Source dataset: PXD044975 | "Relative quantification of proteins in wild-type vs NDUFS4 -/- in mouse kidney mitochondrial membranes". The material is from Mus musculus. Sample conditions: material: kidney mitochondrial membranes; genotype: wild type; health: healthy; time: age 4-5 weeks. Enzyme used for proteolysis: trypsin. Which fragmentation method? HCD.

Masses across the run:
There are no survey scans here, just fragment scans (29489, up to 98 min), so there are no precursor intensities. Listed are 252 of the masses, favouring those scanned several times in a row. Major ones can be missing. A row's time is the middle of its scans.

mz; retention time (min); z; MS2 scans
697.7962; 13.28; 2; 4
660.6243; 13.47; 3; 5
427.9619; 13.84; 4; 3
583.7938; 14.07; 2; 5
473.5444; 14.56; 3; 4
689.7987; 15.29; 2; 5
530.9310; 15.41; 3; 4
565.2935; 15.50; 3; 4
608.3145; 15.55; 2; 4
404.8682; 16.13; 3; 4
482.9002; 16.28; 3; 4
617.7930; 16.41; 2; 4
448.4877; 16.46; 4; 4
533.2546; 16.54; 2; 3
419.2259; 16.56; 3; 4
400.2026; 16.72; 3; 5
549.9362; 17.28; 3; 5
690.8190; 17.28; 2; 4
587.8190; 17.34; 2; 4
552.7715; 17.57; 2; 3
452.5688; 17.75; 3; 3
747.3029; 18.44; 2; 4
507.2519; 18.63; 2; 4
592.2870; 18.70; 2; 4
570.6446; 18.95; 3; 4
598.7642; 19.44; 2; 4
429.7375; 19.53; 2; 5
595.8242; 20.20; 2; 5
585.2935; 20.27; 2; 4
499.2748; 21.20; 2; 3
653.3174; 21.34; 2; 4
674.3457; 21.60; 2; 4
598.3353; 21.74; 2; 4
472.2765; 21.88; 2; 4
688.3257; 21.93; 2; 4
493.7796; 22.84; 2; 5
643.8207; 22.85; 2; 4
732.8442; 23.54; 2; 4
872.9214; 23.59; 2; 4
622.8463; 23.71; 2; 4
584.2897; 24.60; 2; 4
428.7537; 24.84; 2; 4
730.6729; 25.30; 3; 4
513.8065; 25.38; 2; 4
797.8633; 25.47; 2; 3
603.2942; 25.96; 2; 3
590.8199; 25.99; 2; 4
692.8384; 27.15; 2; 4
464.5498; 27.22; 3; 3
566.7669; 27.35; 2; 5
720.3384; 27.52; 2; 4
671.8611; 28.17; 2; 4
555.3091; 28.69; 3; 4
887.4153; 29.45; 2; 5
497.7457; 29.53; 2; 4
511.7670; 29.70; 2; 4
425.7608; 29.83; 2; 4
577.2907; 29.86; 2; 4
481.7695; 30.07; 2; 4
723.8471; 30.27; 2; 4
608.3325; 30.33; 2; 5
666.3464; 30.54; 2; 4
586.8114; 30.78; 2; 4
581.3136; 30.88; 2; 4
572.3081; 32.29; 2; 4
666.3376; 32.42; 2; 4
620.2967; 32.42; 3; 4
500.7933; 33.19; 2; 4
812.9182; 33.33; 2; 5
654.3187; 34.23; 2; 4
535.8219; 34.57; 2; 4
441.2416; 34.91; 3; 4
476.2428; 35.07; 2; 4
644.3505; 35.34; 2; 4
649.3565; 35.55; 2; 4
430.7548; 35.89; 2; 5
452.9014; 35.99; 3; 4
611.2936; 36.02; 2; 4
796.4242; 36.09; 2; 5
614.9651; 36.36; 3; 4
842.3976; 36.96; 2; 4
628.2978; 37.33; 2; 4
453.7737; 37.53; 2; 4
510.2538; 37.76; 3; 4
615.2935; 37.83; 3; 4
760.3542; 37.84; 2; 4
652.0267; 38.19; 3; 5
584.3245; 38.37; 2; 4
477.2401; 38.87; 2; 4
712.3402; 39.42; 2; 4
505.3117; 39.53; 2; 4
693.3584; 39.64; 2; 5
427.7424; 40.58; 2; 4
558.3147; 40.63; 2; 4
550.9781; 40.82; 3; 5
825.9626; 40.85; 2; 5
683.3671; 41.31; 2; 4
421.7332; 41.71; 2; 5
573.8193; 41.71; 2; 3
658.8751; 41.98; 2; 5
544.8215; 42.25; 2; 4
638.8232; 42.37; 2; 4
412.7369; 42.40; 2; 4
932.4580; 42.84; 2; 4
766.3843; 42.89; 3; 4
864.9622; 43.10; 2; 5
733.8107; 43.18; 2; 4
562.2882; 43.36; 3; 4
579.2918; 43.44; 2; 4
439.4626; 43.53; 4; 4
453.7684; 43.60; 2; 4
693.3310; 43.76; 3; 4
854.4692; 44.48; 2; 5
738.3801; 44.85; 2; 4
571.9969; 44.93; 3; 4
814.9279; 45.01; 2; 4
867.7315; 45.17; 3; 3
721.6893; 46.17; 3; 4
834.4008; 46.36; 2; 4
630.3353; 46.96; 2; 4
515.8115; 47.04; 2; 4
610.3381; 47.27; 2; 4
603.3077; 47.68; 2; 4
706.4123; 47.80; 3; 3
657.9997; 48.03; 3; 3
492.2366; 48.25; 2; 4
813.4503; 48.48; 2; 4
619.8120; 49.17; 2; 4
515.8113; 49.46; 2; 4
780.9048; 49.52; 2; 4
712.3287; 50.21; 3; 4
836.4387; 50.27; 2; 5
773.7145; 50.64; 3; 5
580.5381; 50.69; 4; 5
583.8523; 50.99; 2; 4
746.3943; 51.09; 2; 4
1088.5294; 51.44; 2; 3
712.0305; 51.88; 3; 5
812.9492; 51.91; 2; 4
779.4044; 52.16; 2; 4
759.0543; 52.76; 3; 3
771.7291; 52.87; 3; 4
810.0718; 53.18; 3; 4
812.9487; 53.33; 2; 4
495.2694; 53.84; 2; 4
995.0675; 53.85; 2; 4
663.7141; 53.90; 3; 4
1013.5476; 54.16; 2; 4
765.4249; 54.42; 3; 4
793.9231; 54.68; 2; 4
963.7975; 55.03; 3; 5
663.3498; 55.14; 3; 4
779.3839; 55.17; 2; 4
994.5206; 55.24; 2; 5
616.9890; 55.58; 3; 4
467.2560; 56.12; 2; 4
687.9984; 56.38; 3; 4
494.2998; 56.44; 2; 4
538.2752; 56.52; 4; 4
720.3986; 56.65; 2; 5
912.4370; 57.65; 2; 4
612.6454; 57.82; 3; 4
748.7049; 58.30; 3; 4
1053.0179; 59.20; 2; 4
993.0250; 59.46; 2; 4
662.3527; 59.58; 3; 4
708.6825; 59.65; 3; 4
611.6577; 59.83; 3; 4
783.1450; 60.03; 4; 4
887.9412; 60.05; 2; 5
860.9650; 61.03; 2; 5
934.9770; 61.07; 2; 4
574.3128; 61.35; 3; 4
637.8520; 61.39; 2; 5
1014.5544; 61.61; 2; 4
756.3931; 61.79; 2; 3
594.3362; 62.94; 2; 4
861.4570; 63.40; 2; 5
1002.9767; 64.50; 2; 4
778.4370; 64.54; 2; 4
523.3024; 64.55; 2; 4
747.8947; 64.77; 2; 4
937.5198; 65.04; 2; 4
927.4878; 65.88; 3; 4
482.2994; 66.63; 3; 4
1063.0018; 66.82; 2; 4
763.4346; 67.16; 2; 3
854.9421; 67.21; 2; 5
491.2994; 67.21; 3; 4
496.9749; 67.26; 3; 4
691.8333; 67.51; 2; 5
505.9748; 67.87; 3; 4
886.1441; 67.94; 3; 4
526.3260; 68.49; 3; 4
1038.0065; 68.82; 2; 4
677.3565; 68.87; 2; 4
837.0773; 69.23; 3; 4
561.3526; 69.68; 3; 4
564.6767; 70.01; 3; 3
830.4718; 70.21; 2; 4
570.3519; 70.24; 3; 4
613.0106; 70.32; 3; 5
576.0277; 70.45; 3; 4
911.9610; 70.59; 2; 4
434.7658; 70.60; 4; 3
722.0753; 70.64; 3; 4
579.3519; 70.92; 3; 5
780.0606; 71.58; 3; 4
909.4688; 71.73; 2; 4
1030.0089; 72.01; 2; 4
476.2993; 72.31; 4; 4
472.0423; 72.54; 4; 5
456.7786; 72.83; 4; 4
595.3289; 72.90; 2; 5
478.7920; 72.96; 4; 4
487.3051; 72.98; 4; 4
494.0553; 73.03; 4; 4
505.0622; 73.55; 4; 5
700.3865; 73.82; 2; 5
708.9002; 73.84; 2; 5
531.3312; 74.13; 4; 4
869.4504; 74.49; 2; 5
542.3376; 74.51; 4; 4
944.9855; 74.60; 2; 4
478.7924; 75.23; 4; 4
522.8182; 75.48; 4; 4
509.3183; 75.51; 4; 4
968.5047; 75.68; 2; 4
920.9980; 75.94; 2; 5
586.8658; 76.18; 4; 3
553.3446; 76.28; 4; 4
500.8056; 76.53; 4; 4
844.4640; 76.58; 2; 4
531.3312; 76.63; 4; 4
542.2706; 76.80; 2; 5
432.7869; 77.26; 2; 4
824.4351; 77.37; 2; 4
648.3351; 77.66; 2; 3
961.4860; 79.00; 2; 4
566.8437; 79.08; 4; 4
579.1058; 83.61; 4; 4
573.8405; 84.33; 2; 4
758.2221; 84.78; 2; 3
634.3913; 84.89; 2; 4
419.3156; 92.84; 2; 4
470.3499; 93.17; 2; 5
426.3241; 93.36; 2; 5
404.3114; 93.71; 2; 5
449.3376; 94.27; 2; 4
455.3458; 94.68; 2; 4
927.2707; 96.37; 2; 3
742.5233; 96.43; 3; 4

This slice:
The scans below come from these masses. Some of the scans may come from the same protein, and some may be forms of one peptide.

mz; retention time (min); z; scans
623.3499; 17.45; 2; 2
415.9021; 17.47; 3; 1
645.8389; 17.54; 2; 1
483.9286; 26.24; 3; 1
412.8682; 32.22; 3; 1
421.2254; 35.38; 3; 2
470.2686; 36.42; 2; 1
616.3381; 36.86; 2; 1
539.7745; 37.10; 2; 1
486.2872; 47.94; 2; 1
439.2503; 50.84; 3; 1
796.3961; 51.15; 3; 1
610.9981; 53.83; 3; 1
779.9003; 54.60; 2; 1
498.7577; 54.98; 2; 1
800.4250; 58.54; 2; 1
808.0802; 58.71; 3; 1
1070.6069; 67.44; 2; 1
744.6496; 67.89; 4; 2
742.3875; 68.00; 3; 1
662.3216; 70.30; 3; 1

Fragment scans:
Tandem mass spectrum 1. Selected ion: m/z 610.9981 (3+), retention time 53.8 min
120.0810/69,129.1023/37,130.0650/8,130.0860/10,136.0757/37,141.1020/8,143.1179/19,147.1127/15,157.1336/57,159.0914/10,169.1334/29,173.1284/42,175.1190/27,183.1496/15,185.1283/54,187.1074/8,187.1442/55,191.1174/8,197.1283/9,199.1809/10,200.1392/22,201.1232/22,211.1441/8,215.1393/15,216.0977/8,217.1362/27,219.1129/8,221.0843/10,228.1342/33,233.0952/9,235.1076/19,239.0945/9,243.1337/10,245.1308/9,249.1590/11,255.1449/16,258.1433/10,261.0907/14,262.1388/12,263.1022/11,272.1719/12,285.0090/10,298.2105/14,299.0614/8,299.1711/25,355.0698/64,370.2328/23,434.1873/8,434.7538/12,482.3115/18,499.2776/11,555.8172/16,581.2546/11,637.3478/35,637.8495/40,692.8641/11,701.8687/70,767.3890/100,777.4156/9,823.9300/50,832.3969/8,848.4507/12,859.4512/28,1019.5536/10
Peptide candidates:
1. LAIMEYLEETRPIPR - very strong
Peaks accounted for: 136.0757 (imm Y); 157.1336 (a2); 175.1190 (y1); 183.1496 (internal-PI-CO); 185.1283 (b2); 211.1441 (internal-PI); 215.1393 (internal-LE-CO); 217.1362 (internal-IM-CO); 233.0952 (internal-ME-CO); 243.1337 (internal-LE); 245.1308 (internal-IM); 255.1449 (y2-NH3); 261.0907 (internal-ME); 272.1719 (y2); 298.2105 (b3); 370.2328 (y6 2+); 434.7538 (y7 2+); 482.3115 (y4); 499.2776 (y8 2+); 555.8172 (y9 2+); 637.3478 (y10 2+); 637.8495 (y10 2+ isotope); 692.8641 (y11-H2O 2+); 701.8687 (y11 2+); 767.3890 (y12 2+); 823.9300 (y13 2+); 859.4512 (y14 2+)

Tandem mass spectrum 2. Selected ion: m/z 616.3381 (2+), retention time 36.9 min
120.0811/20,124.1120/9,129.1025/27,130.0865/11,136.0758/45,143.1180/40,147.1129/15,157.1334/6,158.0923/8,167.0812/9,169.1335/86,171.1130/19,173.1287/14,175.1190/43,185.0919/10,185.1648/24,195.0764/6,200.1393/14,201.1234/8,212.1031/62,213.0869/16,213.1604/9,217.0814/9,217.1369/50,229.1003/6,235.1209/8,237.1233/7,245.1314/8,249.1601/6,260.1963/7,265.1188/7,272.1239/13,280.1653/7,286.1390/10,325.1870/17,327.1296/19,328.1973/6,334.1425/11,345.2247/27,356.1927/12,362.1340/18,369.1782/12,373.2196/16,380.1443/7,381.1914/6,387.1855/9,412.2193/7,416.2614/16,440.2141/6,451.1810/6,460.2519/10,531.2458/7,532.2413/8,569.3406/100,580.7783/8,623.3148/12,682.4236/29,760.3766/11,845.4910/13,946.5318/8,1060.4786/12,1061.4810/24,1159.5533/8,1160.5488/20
Peptide candidates:
1. AVDTYIPVPTR - very strong
Peaks accounted for: 136.0758 (imm Y); 143.1180 (a2); 158.0923 (y1-NH3); 171.1130 (b2); 175.1190 (y1); 286.1390 (b3); 356.1927 (y3-NH3); 362.1340 (internal-DTY-H2O); 369.1782 (b4-H2O); 373.2196 (y3); 380.1443 (internal-DTY); 387.1855 (b4); 532.2413 (b5-H2O); 569.3406 (y5); 682.4236 (y6); 845.4910 (y7); 946.5318 (y8)

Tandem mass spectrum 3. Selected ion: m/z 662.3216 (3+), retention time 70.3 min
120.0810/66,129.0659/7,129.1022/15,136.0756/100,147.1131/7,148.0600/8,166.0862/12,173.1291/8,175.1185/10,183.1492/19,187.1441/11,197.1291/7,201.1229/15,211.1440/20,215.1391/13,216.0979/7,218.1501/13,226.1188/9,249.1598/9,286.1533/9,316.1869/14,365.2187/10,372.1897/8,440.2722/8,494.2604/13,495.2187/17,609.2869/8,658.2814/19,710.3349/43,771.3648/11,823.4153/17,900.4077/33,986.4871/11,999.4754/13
Peptide candidates:
1. DELHYLEVYLTDEFAK - very strong
Peaks accounted for: 120.0810 (imm F); 129.1022 (y1-H2O); 136.0756 (imm Y); 147.1131 (y1); 187.1441 (internal-LT-CO); 197.1291 (internal-LT-H2O); 201.1229 (y2-NH3); 215.1391 (internal-LT); 218.1501 (y2); 365.2187 (y3); 494.2604 (y4); 495.2187 (b4); 609.2869 (y5); 658.2814 (b5); 710.3349 (y6); 771.3648 (b6); 823.4153 (y7); 900.4077 (b7); 986.4871 (y8); 999.4754 (b8)

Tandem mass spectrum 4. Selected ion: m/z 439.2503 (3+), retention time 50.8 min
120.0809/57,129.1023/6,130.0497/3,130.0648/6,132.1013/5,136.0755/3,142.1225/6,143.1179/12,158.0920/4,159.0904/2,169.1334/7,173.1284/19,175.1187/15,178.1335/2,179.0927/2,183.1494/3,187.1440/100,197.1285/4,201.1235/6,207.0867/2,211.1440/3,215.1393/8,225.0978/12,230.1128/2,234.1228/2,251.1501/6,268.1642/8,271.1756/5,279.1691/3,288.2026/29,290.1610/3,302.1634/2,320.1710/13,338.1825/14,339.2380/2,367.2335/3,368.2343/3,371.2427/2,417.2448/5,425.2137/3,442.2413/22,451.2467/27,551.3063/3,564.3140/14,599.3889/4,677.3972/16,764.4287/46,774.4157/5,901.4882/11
Peptide candidates:
1. TLSLHSLFELR - very strong
Peaks accounted for: 120.0809 (imm F); 158.0920 (y1-NH3); 173.1284 (internal-LS-CO); 175.1187 (y1); 187.1440 (a2); 197.1285 (b2-H2O); 201.1235 (internal-LS); 207.0867 (internal-HS-H2O); 215.1393 (b2); 225.0978 (internal-HS); 251.1501 (internal-LH); 271.1756 (y2-NH3); 288.2026 (y2); 320.1710 (internal-SLH-H2O); 338.1825 (internal-SLH); 417.2448 (y3); 425.2137 (internal-SLHS); 442.2413 (y7-H2O 2+); 451.2467 (y7 2+); 551.3063 (y9 2+); 564.3140 (y4); 677.3972 (y5); 764.4287 (y6); 901.4882 (y7)

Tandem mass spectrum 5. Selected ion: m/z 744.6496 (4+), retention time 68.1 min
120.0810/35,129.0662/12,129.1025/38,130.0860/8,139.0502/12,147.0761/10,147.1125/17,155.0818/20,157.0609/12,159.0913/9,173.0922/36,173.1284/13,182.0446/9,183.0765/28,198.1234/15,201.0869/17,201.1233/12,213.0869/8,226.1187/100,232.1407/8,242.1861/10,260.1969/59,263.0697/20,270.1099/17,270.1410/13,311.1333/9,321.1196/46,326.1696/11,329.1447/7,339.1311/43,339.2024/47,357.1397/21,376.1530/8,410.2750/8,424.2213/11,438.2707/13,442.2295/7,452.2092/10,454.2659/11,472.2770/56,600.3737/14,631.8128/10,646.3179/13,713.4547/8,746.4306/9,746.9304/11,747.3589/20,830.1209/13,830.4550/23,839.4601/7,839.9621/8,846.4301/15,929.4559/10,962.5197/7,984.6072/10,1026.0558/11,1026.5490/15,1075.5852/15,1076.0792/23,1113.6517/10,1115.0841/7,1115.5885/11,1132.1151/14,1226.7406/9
Peptide candidates:
1. EASSLPQLVEMIADHQIETGLLKPDLK - very strong
Peaks accounted for: 129.1025 (y1-H2O); 130.0860 (y1-NH3); 147.1125 (y1); 173.0922 (a2); 183.0765 (b2-H2O); 201.0869 (b2); 242.1861 (y2-H2O); 260.1969 (y2); 270.1099 (b3-H2O); 326.1696 (internal-PDL); 339.2024 (internal-LPQ); 357.1397 (b4-H2O); 438.2707 (internal-PQLV); 454.2659 (y4-H2O); 472.2770 (y4); 600.3737 (y5); 713.4547 (y6); 746.4306 (y13 2+); 746.9304 (y13 2+ isotope); 830.1209 (y22 3+); 830.4550 (y15-H2O 2+); 839.4601 (y15 2+); 839.9621 (y15 2+ isotope); 984.6072 (y9); 1026.0558 (y18 2+); 1026.5490 (y18 2+ isotope); 1075.5852 (y19 2+); 1076.0792 (y19 2+ isotope); 1113.6517 (y10); 1132.1151 (y20 2+); 1226.7406 (y11)

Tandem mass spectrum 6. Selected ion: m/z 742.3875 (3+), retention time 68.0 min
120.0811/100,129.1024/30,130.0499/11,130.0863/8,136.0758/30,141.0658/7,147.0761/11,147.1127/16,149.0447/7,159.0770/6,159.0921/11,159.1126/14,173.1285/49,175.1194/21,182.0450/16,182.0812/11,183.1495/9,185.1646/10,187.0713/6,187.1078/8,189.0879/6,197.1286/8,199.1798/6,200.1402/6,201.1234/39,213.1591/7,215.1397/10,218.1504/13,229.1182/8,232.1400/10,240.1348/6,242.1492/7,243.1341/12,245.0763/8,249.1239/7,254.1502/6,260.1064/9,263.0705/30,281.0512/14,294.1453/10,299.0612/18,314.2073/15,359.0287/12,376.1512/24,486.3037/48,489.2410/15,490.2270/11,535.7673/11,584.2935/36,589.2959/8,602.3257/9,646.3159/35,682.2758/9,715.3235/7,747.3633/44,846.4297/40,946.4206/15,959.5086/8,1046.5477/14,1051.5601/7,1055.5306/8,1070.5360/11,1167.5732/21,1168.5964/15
Peptide candidates:
1. EFLDEVIVLPPGEWDPTIR - weak
Peaks accounted for: 120.0811 (imm F); 159.0921 (imm W); 175.1194 (y1); 249.1239 (a2); 486.3037 (y4); 535.7673 (y9 2+); 584.2935 (y10 2+); 715.3235 (b6-H2O); 846.4297 (b7); 1070.5360 (y9); 1167.5732 (y10)

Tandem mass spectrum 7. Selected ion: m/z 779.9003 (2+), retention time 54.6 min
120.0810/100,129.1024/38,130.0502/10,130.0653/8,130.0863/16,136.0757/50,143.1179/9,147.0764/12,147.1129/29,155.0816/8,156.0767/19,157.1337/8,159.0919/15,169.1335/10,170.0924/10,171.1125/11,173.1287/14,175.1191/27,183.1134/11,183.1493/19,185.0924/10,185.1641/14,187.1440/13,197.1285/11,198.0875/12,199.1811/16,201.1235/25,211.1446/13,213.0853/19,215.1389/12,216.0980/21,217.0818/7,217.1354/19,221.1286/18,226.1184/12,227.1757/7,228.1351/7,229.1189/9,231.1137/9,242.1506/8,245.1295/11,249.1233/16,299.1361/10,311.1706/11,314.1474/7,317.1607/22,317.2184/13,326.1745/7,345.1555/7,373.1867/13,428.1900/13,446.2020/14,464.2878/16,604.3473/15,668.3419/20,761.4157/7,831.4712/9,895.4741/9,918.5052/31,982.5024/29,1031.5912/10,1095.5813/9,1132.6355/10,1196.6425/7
Peptide candidates:
1. GGTFTISNLGM[+15.9949]FGIK - very strong
Peaks accounted for: 120.0810 (imm F); 129.1024 (y1-H2O); 130.0863 (y1-NH3); 147.1129 (y1); 198.0875 (b3-H2O); 216.0980 (b3); 317.2184 (y3); 345.1555 (b4-H2O); 446.2020 (b5-H2O); 464.2878 (y4); 604.3473 (y6-CH4SO); 668.3419 (y6); 831.4712 (y8-CH4SO); 895.4741 (y8); 918.5052 (y9-CH4SO); 982.5024 (y9); 1031.5912 (y10-CH4SO); 1095.5813 (y10); 1132.6355 (y11-CH4SO); 1196.6425 (y11)

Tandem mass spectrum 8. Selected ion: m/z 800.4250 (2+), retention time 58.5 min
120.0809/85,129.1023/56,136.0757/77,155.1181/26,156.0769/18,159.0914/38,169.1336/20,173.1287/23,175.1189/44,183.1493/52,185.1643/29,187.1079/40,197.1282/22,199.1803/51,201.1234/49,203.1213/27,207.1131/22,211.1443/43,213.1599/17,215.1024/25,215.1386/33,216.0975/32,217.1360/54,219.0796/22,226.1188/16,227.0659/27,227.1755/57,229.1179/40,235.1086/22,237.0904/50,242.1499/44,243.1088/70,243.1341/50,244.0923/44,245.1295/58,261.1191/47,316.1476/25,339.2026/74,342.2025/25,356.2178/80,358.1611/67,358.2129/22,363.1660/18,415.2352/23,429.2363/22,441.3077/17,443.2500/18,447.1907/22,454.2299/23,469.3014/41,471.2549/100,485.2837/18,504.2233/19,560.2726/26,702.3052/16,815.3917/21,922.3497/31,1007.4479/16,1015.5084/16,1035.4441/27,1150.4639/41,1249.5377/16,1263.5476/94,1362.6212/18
Peptide candidates:
1. MISDLIASGIQPLQN - strong
Peaks accounted for: 217.1360 (a2); 243.1088 (y2-H2O); 244.0923 (y2-NH3); 245.1295 (b2); 261.1191 (y2); 447.1907 (b4); 454.2299 (y4-NH3); 471.2549 (y4); 560.2726 (b5)

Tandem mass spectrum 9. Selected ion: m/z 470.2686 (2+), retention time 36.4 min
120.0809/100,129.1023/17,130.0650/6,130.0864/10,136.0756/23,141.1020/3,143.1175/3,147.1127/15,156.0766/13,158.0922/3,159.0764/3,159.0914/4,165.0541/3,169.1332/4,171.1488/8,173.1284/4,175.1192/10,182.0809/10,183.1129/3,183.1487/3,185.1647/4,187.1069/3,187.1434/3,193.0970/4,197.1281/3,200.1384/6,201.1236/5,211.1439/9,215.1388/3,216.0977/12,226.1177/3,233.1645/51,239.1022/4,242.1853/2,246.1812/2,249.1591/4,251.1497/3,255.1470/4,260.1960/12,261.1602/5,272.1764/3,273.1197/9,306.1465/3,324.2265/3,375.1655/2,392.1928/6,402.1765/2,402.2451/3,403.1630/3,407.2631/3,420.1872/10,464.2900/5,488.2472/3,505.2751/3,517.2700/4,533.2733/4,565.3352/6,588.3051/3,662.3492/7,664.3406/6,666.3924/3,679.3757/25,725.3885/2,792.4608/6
Peptide candidates:
1. LFNGTFLK - moderate
Peaks accounted for: 120.0809 (imm F); 129.1023 (y1-H2O); 130.0864 (y1-NH3); 147.1127 (y1); 159.0764 (internal-GT); 233.1645 (a2); 242.1853 (y2-H2O); 260.1960 (y2); 261.1602 (b2); 273.1197 (internal-NGT); 306.1465 (internal-GTF); 407.2631 (y3); 420.1872 (internal-FNGT); 505.2751 (a5); 533.2733 (b5); 565.3352 (y5); 662.3492 (y6-NH3); 679.3757 (y6)

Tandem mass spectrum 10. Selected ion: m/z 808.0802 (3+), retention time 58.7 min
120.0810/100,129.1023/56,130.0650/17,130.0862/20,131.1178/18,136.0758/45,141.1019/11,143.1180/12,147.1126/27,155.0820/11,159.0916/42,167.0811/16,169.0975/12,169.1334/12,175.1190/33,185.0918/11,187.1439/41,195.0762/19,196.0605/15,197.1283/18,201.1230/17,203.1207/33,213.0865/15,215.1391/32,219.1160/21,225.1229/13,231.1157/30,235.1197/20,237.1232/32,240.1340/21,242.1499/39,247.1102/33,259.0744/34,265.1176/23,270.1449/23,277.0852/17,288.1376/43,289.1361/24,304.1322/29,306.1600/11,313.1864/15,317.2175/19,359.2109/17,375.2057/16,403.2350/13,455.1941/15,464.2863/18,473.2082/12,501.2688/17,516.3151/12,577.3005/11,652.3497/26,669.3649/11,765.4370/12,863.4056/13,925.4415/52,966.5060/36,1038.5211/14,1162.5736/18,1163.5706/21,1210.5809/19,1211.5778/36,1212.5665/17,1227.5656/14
Relative to scan 7, the neutral mass is about 863.43 Da heavier. The peaks in common include scan 7's y1, y3 and y4.
Peptide candidates:
1. LQPHEFQGGTFTISNLGMFGIK - strong
Peaks accounted for: 120.0810 (imm F); 129.1023 (y1-H2O); 130.0862 (y1-NH3); 147.1126 (y1); 225.1229 (b2-NH3); 242.1499 (b2); 317.2175 (y3); 464.2863 (y4); 652.3497 (y6); 765.4370 (y7); 863.4056 (b7-NH3); 966.5060 (y9)

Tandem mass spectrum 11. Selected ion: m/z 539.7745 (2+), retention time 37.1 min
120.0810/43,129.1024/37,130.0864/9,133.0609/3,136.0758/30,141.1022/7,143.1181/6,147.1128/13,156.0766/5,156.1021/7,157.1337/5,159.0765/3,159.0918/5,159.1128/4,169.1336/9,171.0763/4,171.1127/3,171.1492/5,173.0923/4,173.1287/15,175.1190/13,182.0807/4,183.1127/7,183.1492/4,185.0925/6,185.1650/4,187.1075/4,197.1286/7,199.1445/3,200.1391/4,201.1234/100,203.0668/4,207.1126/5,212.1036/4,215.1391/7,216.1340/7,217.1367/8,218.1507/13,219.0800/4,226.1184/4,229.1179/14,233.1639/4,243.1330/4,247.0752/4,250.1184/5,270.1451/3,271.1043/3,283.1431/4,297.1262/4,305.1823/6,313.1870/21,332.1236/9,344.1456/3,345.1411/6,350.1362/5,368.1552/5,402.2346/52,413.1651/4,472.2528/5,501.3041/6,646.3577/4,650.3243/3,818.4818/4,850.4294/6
Peptide candidates:
1. DIDSFVPSKA - very strong
Peaks accounted for: 120.0810 (imm F); 169.1336 (internal-VP-CO); 185.0925 (internal-PS); 197.1286 (internal-VP); 200.1391 (y2-H2O); 201.1234 (a2); 203.0668 (internal-DS); 216.1340 (internal-SK); 218.1507 (y2); 229.1179 (b2); 305.1823 (y3); 313.1870 (internal-PSK); 332.1236 (internal-DSF-H2O); 344.1456 (b3); 350.1362 (internal-DSF); 402.2346 (y4); 413.1651 (b4-H2O); 501.3041 (y5); 850.4294 (y8)

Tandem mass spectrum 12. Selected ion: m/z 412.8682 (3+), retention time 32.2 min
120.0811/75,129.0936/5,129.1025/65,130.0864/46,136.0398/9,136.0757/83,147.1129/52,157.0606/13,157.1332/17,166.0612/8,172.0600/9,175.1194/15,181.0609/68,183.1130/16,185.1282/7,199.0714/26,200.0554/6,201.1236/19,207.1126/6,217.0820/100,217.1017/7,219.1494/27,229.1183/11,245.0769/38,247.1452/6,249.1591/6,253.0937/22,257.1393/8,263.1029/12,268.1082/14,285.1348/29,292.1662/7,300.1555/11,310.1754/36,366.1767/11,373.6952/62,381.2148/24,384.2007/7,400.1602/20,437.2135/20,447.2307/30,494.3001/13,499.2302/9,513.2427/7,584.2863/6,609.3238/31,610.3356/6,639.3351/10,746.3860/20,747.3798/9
Peptide candidates:
1. DEVFHDIAYK - very strong
Peaks accounted for: 120.0811 (imm F); 129.1025 (y1-H2O); 130.0864 (y1-NH3); 136.0757 (imm Y); 147.1129 (y1); 157.1332 (internal-IA-CO); 185.1282 (internal-IA); 201.1236 (internal-EV-CO); 217.0820 (a2); 219.1494 (internal-VF-CO); 229.1183 (internal-EV); 245.0769 (b2); 247.1452 (internal-VF); 253.0937 (internal-HD); 257.1393 (internal-FH-CO); 285.1348 (internal-FH); 292.1662 (y2-H2O); 300.1555 (internal-DIA); 310.1754 (y2); 366.1767 (internal-HDI); 373.6952 (y6 2+); 381.2148 (y3); 384.2007 (internal-VFH); 400.1602 (internal-FHD); 437.2135 (internal-HDIA); 447.2307 (y7 2+); 494.3001 (y4); 499.2302 (internal-VFHD); 513.2427 (internal-EVFH); 609.3238 (y5); 746.3860 (y6)

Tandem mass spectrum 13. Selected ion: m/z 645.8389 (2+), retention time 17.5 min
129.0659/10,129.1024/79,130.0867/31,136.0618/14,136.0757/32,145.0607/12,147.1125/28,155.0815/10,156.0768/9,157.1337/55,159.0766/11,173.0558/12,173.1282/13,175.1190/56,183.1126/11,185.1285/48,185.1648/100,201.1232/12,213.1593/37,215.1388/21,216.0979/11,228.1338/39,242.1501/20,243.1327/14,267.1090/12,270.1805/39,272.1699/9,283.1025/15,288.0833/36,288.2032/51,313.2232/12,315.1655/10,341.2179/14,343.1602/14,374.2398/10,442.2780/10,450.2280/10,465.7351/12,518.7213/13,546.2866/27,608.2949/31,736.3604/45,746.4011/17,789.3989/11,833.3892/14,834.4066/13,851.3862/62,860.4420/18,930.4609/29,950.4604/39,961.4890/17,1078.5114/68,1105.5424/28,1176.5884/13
Peptide candidates:
1. LVGAVDQGTSSTR - very strong
Peaks accounted for: 175.1190 (y1); 185.1648 (a2); 213.1593 (b2); 228.1338 (internal-VGA); 270.1805 (b3); 313.2232 (a4); 341.2179 (b4); 343.1602 (internal-VDQ); 450.2280 (y4); 608.2949 (y6); 736.3604 (y7); 851.3862 (y8); 950.4604 (y9); 1078.5114 (y11)

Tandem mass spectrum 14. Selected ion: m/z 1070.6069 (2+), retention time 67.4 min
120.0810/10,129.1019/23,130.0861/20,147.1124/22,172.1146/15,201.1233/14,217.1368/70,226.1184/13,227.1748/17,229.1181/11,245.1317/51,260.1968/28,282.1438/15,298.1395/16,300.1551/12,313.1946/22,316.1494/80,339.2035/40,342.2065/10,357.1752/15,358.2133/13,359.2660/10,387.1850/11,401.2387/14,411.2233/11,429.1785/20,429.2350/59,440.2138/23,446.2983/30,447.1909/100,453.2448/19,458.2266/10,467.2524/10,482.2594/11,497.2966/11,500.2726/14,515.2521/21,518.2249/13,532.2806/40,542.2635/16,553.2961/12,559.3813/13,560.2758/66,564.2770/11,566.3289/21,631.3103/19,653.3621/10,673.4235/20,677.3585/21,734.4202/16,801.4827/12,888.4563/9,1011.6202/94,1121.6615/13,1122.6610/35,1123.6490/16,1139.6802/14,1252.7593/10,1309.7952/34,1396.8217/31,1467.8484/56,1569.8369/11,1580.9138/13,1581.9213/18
Against scan 8, this peptide measures about 540.36 Da heavier. Recurring here: scan 8's b2, b4 and b5. Shifted by that mass: scan 8's y2 to 801.4827 (y7 here), y4 to 1011.6202 (y9 here).
Peptide candidates:
1. MISDLIASGIQPLQNLSVLK - very strong
Peaks accounted for: 129.1019 (y1-H2O); 130.0861 (y1-NH3); 147.1124 (y1); 201.1233 (internal-IS); 217.1368 (a2); 226.1184 (internal-QP); 227.1748 (internal-LI); 229.1181 (internal-DL); 245.1317 (b2); 260.1968 (y2); 298.1395 (internal-ISD-H2O); 316.1494 (internal-ISD); 339.2035 (internal-IQP); 359.2660 (y3); 429.1785 (b4-H2O); 429.2350 (internal-ISDL); 446.2983 (y4); 447.1909 (b4); 453.2448 (internal-PLQN); 532.2806 (a5); 542.2635 (b5-H2O); 559.3813 (y5); 560.2758 (b5); 566.3289 (internal-PLQNL); 653.3621 (internal-PLQNLS); 673.4235 (y6); 734.4202 (y14 2+); 801.4827 (y7); 888.4563 (b9); 1011.6202 (y9); 1121.6615 (y10-H2O); 1122.6610 (y10-NH3); 1139.6802 (y10); 1252.7593 (y11); 1309.7952 (y12); 1396.8217 (y13); 1467.8484 (y14)

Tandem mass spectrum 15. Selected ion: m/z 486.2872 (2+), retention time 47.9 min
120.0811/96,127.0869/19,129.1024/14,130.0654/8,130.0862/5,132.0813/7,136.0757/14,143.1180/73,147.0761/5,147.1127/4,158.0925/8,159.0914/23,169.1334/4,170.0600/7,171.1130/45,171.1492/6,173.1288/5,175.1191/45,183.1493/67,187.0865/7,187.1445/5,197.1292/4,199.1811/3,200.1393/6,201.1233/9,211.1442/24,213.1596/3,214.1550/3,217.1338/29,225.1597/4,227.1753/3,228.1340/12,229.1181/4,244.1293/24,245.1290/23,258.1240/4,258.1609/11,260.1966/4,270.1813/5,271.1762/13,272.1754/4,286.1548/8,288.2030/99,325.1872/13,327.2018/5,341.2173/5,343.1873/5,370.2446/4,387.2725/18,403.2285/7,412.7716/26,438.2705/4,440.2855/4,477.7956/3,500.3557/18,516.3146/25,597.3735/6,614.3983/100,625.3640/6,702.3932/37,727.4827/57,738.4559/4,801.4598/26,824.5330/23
Peptide candidates:
1. AVVWLDLR - very strong
Peaks accounted for: 143.1180 (a2); 158.0925 (y1-NH3); 159.0914 (imm W); 171.1130 (b2); 175.1191 (y1); 270.1813 (b3); 271.1762 (y2-NH3); 288.2030 (y2); 343.1873 (y5-NH3 2+); 403.2285 (y3); 516.3146 (y4); 702.3932 (y5); 801.4598 (y6)

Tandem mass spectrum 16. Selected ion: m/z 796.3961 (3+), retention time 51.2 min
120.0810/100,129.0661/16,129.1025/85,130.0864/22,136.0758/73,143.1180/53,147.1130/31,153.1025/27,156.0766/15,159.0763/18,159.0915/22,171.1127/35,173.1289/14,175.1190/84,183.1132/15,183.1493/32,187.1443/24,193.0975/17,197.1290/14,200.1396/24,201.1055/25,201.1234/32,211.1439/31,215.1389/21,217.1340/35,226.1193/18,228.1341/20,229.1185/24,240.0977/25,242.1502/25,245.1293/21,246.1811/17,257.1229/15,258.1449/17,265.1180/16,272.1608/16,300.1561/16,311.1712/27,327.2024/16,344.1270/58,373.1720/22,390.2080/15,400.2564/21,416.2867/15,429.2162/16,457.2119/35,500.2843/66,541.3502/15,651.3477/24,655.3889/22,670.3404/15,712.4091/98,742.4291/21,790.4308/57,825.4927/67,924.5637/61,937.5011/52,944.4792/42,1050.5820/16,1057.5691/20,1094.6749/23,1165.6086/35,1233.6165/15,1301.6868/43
Peptide candidates:
1. IPMDIMEQQPFLSDNKPLDR - strong
Peaks accounted for: 120.0810 (imm F); 175.1190 (y1); 183.1493 (a2); 211.1439 (b2); 344.1270 (internal-PMD); 429.2162 (a4); 457.2119 (b4); 500.2843 (y4); 651.3477 (y11 2+); 742.4291 (y6); 944.4792 (y8); 1057.5691 (y9); 1301.6868 (y11)

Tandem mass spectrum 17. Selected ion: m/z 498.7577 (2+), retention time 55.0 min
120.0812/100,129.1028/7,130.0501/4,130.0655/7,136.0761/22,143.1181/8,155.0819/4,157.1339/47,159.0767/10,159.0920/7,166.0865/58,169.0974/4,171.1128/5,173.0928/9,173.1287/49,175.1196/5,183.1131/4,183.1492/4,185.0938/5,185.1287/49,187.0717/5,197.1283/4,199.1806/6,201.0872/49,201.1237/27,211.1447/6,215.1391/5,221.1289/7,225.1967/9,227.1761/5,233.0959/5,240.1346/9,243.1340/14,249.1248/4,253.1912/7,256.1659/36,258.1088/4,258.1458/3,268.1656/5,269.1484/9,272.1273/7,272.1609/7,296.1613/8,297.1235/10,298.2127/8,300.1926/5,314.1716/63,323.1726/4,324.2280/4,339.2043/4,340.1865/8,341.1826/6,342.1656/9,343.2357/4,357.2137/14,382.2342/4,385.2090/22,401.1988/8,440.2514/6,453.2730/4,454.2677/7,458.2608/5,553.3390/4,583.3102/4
Peptide candidates:
1. TVVTGIEMF - strong
Peaks accounted for: 120.0812 (imm F); 166.0865 (y1); 173.1287 (a2); 183.1131 (b2-H2O); 201.1237 (b2); 240.1346 (internal-VTG-H2O); 258.1458 (internal-VTG); 272.1609 (internal-TGI); 297.1235 (y2); 300.1926 (b3); 357.2137 (internal-VVTG); 440.2514 (b5-H2O); 458.2608 (b5); 553.3390 (b6-H2O)

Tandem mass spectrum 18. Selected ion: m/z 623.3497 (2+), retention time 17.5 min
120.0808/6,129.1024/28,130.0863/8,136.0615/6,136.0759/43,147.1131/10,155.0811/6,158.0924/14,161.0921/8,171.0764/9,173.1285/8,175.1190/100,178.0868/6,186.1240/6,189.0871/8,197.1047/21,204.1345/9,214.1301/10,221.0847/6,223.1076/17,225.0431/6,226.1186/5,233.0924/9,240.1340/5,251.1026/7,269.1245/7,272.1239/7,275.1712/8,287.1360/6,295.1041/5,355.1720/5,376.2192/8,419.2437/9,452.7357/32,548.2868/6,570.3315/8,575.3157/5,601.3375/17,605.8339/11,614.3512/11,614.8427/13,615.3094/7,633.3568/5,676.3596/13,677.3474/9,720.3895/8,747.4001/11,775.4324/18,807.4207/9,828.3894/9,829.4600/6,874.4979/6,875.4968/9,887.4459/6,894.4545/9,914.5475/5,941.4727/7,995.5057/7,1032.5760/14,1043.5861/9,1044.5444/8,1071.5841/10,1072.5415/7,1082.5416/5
Peptide candidates:
1. GRGTVVTGTLER - very strong
Peaks accounted for: 158.0924 (y1-NH3); 175.1190 (y1); 197.1047 (b2-NH3); 214.1301 (b2); 287.1360 (y2-NH3); 355.1720 (b4-NH3); 570.3315 (b6); 575.3157 (y5); 614.3512 (precursor-H2O 2+); 614.8427 (precursor-NH3 2+); 676.3596 (y6); 775.4324 (y7); 829.4600 (b9); 874.4979 (y8); 1032.5760 (y10); 1043.5861 (a11); 1071.5841 (b11)

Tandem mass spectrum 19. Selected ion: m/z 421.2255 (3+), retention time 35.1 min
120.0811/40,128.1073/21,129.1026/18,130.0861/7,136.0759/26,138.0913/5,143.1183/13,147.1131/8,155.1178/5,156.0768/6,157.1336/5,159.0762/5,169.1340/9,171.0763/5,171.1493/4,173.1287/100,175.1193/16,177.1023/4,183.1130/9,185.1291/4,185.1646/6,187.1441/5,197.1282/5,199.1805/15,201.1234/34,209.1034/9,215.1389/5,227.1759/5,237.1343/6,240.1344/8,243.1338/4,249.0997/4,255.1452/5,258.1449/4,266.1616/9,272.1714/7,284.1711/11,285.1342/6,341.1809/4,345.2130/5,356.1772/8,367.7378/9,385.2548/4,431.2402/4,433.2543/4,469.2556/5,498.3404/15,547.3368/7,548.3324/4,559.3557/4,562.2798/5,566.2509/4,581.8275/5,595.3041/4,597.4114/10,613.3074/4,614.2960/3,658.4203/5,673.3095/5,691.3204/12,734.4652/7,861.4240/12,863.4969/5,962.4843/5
Compared with scan 17, this peptide measures about 265.15 Da heavier. Shared peaks include that scan's b2. Shifted by that mass: scan 17's y1 to 431.2402 (y3 here), y2 to 562.2798 (y4 here).
Peptide candidates:
1. TVVTGIEMFHK - very strong
Peaks accounted for: 120.0811 (imm F); 129.1026 (y1-H2O); 130.0861 (y1-NH3); 147.1131 (y1); 159.0762 (internal-TG); 173.1287 (a2); 183.1130 (b2-H2O); 201.1234 (b2); 215.1389 (internal-IE-CO); 240.1344 (internal-VTG-H2O); 243.1338 (internal-IE); 258.1449 (internal-VTG); 266.1616 (y2-H2O); 284.1711 (y2); 285.1342 (internal-FH); 431.2402 (y3); 562.2798 (y4); 673.3095 (y5-H2O); 691.3204 (y5); 861.4240 (y7); 962.4843 (y8)

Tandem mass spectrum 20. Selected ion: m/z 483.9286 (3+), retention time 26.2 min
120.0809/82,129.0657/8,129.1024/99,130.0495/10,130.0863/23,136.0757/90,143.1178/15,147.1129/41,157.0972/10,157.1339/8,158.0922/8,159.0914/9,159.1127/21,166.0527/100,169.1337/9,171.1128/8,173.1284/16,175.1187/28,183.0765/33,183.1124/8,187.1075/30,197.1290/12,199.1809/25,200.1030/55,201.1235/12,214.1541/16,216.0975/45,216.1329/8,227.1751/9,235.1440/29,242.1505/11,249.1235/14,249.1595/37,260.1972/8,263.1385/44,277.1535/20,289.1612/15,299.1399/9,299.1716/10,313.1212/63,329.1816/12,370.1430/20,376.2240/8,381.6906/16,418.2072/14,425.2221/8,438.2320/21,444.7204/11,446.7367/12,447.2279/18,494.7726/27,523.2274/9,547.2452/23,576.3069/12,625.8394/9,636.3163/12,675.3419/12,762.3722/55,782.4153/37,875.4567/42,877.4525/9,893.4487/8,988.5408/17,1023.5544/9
Peptide candidates:
1. AQVYILSKEEGGR - very strong
Peaks accounted for: 136.0757 (imm Y); 158.0922 (y1-NH3); 175.1187 (y1); 183.0765 (b2-NH3); 200.1030 (b2); 289.1612 (y3); 299.1716 (b3); 376.2240 (internal-VYI); 381.6906 (y7 2+); 418.2072 (y4); 438.2320 (y8 2+); 494.7726 (y9 2+); 547.2452 (y5); 576.3069 (y10 2+); 625.8394 (y11 2+); 675.3419 (y6); 762.3722 (y7); 875.4567 (y8); 988.5408 (y9)

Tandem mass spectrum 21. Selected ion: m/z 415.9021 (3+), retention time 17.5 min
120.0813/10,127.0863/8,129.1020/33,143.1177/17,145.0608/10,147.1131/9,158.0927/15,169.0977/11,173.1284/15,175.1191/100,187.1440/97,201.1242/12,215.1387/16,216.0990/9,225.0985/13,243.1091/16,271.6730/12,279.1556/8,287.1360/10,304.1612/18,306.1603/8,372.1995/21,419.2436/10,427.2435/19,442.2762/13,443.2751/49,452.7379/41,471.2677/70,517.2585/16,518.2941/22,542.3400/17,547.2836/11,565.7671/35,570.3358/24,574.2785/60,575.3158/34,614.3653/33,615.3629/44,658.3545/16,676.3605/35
The same neutral mass as scan 18, at another charge and at about the same time. The peaks in common include that scan's b6, y1, y5 and y6.
Peptide candidates:
1. GRGTVVTGTLER - very strong
Peaks accounted for: 158.0927 (y1-NH3); 175.1191 (y1); 279.1556 (y5-H2O 2+); 287.1360 (y2-NH3); 304.1612 (y2); 372.1995 (b4); 443.2751 (a5); 471.2677 (b5); 518.2941 (y4); 542.3400 (a6); 570.3358 (b6); 575.3158 (y5); 658.3545 (y6-H2O); 676.3605 (y6)

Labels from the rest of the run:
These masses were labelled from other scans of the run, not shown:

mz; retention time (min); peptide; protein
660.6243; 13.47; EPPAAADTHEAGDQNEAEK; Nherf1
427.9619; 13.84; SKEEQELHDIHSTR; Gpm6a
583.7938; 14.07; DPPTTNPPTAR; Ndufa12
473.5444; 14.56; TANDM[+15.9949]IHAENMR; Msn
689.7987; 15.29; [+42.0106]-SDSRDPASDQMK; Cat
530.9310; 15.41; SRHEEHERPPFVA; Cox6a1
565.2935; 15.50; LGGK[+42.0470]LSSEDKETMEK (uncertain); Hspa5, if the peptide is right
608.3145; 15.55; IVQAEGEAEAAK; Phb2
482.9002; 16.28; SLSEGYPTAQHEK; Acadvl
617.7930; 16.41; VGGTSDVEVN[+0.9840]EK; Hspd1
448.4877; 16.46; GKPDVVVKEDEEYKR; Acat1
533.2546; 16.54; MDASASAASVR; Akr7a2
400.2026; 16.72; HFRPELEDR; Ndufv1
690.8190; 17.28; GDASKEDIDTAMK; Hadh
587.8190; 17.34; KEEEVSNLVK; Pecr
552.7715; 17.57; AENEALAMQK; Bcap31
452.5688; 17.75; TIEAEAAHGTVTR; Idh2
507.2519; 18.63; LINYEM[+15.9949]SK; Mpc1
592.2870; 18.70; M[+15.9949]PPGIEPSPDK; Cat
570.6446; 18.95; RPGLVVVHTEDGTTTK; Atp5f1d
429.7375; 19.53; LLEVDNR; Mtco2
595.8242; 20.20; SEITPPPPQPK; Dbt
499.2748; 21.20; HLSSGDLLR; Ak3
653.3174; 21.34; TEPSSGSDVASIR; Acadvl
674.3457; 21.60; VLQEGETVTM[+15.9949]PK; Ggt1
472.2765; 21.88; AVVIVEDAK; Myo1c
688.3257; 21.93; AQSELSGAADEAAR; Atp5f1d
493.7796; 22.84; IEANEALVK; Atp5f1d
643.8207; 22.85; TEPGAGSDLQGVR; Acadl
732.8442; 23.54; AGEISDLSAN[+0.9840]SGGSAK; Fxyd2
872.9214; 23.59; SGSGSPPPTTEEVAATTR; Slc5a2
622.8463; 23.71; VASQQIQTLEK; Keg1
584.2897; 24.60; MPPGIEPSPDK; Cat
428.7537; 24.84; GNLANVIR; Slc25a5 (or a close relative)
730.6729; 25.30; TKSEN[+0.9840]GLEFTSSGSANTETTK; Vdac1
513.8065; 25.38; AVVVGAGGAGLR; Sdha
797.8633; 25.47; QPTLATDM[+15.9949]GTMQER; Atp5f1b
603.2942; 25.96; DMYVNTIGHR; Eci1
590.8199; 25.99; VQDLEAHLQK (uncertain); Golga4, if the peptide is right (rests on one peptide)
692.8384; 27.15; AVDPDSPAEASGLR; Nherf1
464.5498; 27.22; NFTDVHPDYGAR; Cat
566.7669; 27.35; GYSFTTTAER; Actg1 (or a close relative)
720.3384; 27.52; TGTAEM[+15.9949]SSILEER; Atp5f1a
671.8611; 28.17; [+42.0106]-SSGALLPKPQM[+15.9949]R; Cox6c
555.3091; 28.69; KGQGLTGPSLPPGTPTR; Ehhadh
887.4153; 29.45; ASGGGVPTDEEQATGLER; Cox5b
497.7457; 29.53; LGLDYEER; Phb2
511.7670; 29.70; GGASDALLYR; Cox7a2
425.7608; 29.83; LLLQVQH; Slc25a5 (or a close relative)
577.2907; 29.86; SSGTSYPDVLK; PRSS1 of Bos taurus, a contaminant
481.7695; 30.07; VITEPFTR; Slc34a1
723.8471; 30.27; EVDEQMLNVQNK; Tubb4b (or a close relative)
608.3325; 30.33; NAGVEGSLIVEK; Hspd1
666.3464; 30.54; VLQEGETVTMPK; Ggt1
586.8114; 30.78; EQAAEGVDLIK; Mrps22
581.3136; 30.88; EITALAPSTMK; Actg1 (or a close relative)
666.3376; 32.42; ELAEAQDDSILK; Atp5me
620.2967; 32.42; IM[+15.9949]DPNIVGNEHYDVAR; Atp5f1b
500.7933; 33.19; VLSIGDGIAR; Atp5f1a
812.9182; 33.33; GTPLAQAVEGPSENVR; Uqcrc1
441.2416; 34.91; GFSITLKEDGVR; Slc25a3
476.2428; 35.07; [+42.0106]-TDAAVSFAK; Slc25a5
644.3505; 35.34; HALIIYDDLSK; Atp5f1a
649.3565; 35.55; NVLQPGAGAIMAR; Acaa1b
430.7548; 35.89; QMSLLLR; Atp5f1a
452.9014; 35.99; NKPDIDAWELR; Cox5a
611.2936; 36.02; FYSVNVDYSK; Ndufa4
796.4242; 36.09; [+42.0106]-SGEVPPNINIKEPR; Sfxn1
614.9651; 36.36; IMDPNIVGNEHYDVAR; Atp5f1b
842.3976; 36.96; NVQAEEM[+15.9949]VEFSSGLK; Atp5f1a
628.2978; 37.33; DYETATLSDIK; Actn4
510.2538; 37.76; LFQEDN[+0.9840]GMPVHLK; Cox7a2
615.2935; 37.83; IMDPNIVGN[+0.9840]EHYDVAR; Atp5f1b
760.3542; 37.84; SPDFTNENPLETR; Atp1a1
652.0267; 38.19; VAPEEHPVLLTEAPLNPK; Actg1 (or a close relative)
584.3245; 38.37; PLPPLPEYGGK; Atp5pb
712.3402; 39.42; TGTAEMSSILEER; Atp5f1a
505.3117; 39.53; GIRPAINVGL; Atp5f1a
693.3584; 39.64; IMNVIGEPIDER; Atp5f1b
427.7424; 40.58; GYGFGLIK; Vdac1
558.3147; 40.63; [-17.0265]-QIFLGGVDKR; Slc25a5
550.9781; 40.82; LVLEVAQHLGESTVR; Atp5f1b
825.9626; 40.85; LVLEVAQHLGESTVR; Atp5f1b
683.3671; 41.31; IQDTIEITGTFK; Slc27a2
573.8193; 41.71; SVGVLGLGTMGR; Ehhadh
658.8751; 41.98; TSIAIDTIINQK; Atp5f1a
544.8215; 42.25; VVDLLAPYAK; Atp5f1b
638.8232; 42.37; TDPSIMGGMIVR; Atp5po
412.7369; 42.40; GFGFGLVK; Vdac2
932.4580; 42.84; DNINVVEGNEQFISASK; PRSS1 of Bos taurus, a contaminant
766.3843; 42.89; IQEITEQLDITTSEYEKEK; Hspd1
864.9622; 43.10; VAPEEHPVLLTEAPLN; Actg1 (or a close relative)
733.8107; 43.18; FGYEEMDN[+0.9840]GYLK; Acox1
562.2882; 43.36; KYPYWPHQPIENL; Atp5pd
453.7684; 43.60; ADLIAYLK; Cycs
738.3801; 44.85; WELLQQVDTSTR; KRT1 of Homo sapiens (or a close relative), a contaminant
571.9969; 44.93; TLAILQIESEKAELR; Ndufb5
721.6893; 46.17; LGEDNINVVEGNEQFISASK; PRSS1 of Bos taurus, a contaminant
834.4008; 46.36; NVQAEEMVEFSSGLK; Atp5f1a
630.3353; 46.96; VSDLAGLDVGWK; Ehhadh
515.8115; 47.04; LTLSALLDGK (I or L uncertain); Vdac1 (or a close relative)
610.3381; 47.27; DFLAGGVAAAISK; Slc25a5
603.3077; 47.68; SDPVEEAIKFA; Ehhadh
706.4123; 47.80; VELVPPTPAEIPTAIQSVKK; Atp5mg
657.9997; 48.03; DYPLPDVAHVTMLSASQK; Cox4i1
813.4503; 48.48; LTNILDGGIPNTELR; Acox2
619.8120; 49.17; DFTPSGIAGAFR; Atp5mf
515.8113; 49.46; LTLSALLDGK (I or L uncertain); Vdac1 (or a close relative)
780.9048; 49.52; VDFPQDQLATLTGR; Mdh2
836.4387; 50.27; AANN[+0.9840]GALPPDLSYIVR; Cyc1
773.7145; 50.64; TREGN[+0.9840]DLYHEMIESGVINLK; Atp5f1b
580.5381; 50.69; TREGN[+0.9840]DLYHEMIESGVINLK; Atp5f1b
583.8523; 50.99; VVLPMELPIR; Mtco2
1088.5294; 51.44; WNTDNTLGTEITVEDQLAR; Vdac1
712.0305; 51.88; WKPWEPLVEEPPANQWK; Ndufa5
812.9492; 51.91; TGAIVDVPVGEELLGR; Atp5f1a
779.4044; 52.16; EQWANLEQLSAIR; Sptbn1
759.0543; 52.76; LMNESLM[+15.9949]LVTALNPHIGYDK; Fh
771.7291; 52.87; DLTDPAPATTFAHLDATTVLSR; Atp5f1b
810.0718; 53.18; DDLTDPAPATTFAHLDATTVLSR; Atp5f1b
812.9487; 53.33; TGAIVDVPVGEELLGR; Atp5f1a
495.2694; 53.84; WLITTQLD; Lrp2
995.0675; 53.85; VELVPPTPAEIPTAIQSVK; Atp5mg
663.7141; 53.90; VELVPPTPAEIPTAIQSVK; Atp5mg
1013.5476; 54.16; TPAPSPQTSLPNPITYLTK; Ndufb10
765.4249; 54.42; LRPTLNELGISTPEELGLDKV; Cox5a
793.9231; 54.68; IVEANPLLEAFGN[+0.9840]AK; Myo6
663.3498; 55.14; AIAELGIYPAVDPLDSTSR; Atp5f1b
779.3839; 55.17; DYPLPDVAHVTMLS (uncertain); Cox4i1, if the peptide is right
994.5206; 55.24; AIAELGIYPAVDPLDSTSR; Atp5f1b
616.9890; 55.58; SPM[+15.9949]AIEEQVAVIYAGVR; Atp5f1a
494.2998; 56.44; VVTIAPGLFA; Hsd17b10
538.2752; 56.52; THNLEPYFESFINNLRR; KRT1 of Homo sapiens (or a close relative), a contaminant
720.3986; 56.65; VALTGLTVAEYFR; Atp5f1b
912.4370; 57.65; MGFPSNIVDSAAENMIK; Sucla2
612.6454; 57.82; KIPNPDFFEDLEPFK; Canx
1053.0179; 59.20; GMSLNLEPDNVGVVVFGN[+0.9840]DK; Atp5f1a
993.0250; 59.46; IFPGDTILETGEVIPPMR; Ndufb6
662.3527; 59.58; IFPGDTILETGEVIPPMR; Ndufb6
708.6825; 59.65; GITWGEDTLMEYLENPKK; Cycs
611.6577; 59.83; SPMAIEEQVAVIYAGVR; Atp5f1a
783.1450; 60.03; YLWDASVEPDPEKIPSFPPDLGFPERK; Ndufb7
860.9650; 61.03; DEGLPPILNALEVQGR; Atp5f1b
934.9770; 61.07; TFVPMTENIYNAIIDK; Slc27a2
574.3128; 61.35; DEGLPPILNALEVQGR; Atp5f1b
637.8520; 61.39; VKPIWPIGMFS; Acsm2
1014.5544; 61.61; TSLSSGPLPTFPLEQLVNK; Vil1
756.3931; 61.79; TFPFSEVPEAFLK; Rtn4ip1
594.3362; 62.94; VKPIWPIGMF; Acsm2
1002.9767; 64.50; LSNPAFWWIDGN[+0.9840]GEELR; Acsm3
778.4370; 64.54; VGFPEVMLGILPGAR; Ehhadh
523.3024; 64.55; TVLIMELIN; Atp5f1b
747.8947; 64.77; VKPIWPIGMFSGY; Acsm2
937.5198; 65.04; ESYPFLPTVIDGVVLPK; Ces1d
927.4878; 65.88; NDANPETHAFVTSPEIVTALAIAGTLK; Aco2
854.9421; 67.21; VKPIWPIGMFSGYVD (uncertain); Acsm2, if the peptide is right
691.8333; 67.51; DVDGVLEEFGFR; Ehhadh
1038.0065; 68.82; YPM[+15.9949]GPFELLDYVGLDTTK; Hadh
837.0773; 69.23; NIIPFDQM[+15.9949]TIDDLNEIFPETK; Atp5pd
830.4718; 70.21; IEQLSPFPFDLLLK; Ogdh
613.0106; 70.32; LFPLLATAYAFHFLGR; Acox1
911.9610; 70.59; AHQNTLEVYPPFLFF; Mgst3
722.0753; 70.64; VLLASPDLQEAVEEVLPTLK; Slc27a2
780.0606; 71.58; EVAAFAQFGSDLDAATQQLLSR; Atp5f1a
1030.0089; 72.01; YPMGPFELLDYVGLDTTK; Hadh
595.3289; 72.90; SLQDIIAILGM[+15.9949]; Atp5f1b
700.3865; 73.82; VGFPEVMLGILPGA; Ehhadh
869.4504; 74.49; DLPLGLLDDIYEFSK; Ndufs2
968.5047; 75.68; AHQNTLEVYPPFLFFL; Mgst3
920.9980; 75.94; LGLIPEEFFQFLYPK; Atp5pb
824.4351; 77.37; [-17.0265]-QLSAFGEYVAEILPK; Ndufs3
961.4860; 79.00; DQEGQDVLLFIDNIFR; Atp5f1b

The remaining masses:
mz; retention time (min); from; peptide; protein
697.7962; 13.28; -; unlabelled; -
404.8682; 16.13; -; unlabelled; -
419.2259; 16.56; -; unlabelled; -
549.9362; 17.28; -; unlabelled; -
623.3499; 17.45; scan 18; GRGTVVTGTLER; Tufm
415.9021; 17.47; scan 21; GRGTVVTGTLER; Tufm
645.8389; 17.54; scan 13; LVGAVDQGTSSTR; Gk
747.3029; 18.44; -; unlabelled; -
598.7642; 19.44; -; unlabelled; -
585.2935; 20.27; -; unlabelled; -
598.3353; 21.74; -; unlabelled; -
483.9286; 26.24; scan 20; AQVYILSKEEGGR; Tufm
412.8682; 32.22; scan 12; DEVFHDIAYK; Slc4a4
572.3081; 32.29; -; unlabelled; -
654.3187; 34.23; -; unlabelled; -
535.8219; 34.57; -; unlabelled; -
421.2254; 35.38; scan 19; TVVTGIEMFHK; Tufm
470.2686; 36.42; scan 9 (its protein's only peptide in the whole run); LFNGTFLK (uncertain); Ccz1, if the peptide is right (rests on one peptide)
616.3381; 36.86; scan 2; AVDTYIPVPTR; Tufm
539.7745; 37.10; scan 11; DIDSFVPSKA; Dlat
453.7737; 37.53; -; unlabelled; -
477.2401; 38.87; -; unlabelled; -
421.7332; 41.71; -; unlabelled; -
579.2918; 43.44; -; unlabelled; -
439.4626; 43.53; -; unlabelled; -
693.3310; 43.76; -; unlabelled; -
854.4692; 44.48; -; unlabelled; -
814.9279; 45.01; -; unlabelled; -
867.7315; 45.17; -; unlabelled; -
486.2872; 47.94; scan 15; AVVWLDLR; Gk (or a close relative)
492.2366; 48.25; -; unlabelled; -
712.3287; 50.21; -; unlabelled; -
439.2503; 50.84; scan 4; TLSLHSLFELR; Slc4a4 (or a close relative)
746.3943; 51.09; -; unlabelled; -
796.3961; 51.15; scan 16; IPMDIMEQQPFLSDNKPLDR; Slc4a4
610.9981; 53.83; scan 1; LAIMEYLEETRPIPR; Gstz1
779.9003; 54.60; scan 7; GGTFTISNLGM[+15.9949]FGIK; Dlat
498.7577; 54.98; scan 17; TVVTGIEMF; Tufm
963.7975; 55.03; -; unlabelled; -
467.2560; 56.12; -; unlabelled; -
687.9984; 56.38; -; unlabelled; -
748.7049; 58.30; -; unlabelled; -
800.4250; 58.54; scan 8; MISDLIASGIQPLQN; Gstz1
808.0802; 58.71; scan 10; LQPHEFQGGTFTISNLGMFGIK; Dlat
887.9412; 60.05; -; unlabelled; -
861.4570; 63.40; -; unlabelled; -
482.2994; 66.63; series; likely an ethoxylated polymer, one of a series 44.026 Da apart in neutral mass; -
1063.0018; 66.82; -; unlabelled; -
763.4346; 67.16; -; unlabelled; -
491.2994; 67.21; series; likely an ethoxylated polymer, one of a series 44.026 Da apart in neutral mass; -
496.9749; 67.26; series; likely an ethoxylated polymer, one of a series 44.026 Da apart in neutral mass; -
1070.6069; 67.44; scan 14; MISDLIASGIQPLQNLSVLK; Gstz1
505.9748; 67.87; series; likely an ethoxylated polymer, one of a series 44.026 Da apart in neutral mass; -
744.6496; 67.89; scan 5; EASSLPQLVEMIADHQIETGLLKPDLK; Slc4a4
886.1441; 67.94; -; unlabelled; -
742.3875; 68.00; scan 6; EFLDEVIVLPPGEWDPTIR (uncertain); Slc4a4, if the peptide is right
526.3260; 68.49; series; likely an ethoxylated polymer, one of a series 44.026 Da apart in neutral mass; -
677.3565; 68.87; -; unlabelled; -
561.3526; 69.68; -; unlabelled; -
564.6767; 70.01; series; likely an ethoxylated polymer, one of a series 44.026 Da apart in neutral mass; -
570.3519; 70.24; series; likely an ethoxylated polymer, one of a series 44.026 Da apart in neutral mass; -
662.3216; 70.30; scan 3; DELHYLEVYLTDEFAK; Vps35
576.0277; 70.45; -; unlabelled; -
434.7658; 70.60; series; likely an ethoxylated polymer, one of a series 44.026 Da apart in neutral mass; -
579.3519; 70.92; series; likely an ethoxylated polymer, one of a series 44.026 Da apart in neutral mass; -
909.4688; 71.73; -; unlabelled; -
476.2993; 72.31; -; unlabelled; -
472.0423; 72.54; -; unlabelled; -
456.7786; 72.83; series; likely an ethoxylated polymer, one of a series 44.026 Da apart in neutral mass; -
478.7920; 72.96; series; likely an ethoxylated polymer, one of a series 44.026 Da apart in neutral mass; -
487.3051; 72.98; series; likely an ethoxylated polymer, one of a series 44.026 Da apart in neutral mass; -
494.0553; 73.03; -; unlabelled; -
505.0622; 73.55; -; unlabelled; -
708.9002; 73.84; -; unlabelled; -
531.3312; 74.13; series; likely an ethoxylated polymer, one of a series 44.026 Da apart in neutral mass; -
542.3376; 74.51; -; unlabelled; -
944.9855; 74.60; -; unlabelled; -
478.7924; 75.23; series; likely an ethoxylated polymer, one of a series 44.026 Da apart in neutral mass; -
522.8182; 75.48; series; likely an ethoxylated polymer, one of a series 44.026 Da apart in neutral mass; -
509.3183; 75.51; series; likely an ethoxylated polymer, one of a series 44.026 Da apart in neutral mass; -
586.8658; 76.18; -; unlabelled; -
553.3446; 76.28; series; likely an ethoxylated polymer, one of a series 44.026 Da apart in neutral mass; -
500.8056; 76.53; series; likely an ethoxylated polymer, one of a series 44.026 Da apart in neutral mass; -
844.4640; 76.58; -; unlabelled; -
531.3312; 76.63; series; likely an ethoxylated polymer, one of a series 44.026 Da apart in neutral mass; -
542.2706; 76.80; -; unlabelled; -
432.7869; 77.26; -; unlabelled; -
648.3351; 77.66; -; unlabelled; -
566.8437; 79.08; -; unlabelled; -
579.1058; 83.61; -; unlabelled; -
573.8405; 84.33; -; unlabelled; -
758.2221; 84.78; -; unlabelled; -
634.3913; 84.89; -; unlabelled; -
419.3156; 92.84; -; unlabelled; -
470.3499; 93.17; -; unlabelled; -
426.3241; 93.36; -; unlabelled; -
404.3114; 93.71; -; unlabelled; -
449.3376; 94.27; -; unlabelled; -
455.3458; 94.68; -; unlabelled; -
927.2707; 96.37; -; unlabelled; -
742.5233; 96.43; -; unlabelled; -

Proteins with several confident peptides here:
- Scans 1, 8 and 14: 3 peptides of Maleylacetoacetate isomerase (Gstz1, Q9WVL0). These scans cover residues 73-87 and 101-120 of its 216 residues.
- Scans 2, 17, 18, 19, 20 and 21: 5 peptides of Elongation factor Tu, mitochondrial (Tufm, Q8BFR5). These scans cover residues 242-252, 270-281, 301-311 and 354-366 of its 452 residues.
- Scans 4, 5, 12 and 16: 4 peptides of Electrogenic sodium bicarbonate cotransporter 1 (Slc4a4, O88343). These scans cover residues 152-162, 175-201, 350-359 and 1047-1066 of its 1079 residues. 1 of the peptides could also come from a close relative. Scan 6 may belong here too.
- Scans 7, 10 and 11: 3 peptides of Dihydrolipoyllysine-residue acetyltransferase component of pyruvate dehydrogenase complex, mitochondrial (Dlat, Q8BMF4). These scans cover residues 383-392 and 548-569 of its 642 residues.
- Scans 13 and 15: 2 peptides of Glycerol kinase (Gk, Q64516). These scans cover residues 12-24 and 111-118 of its 559 residues. 1 of the peptides could also come from a close relative.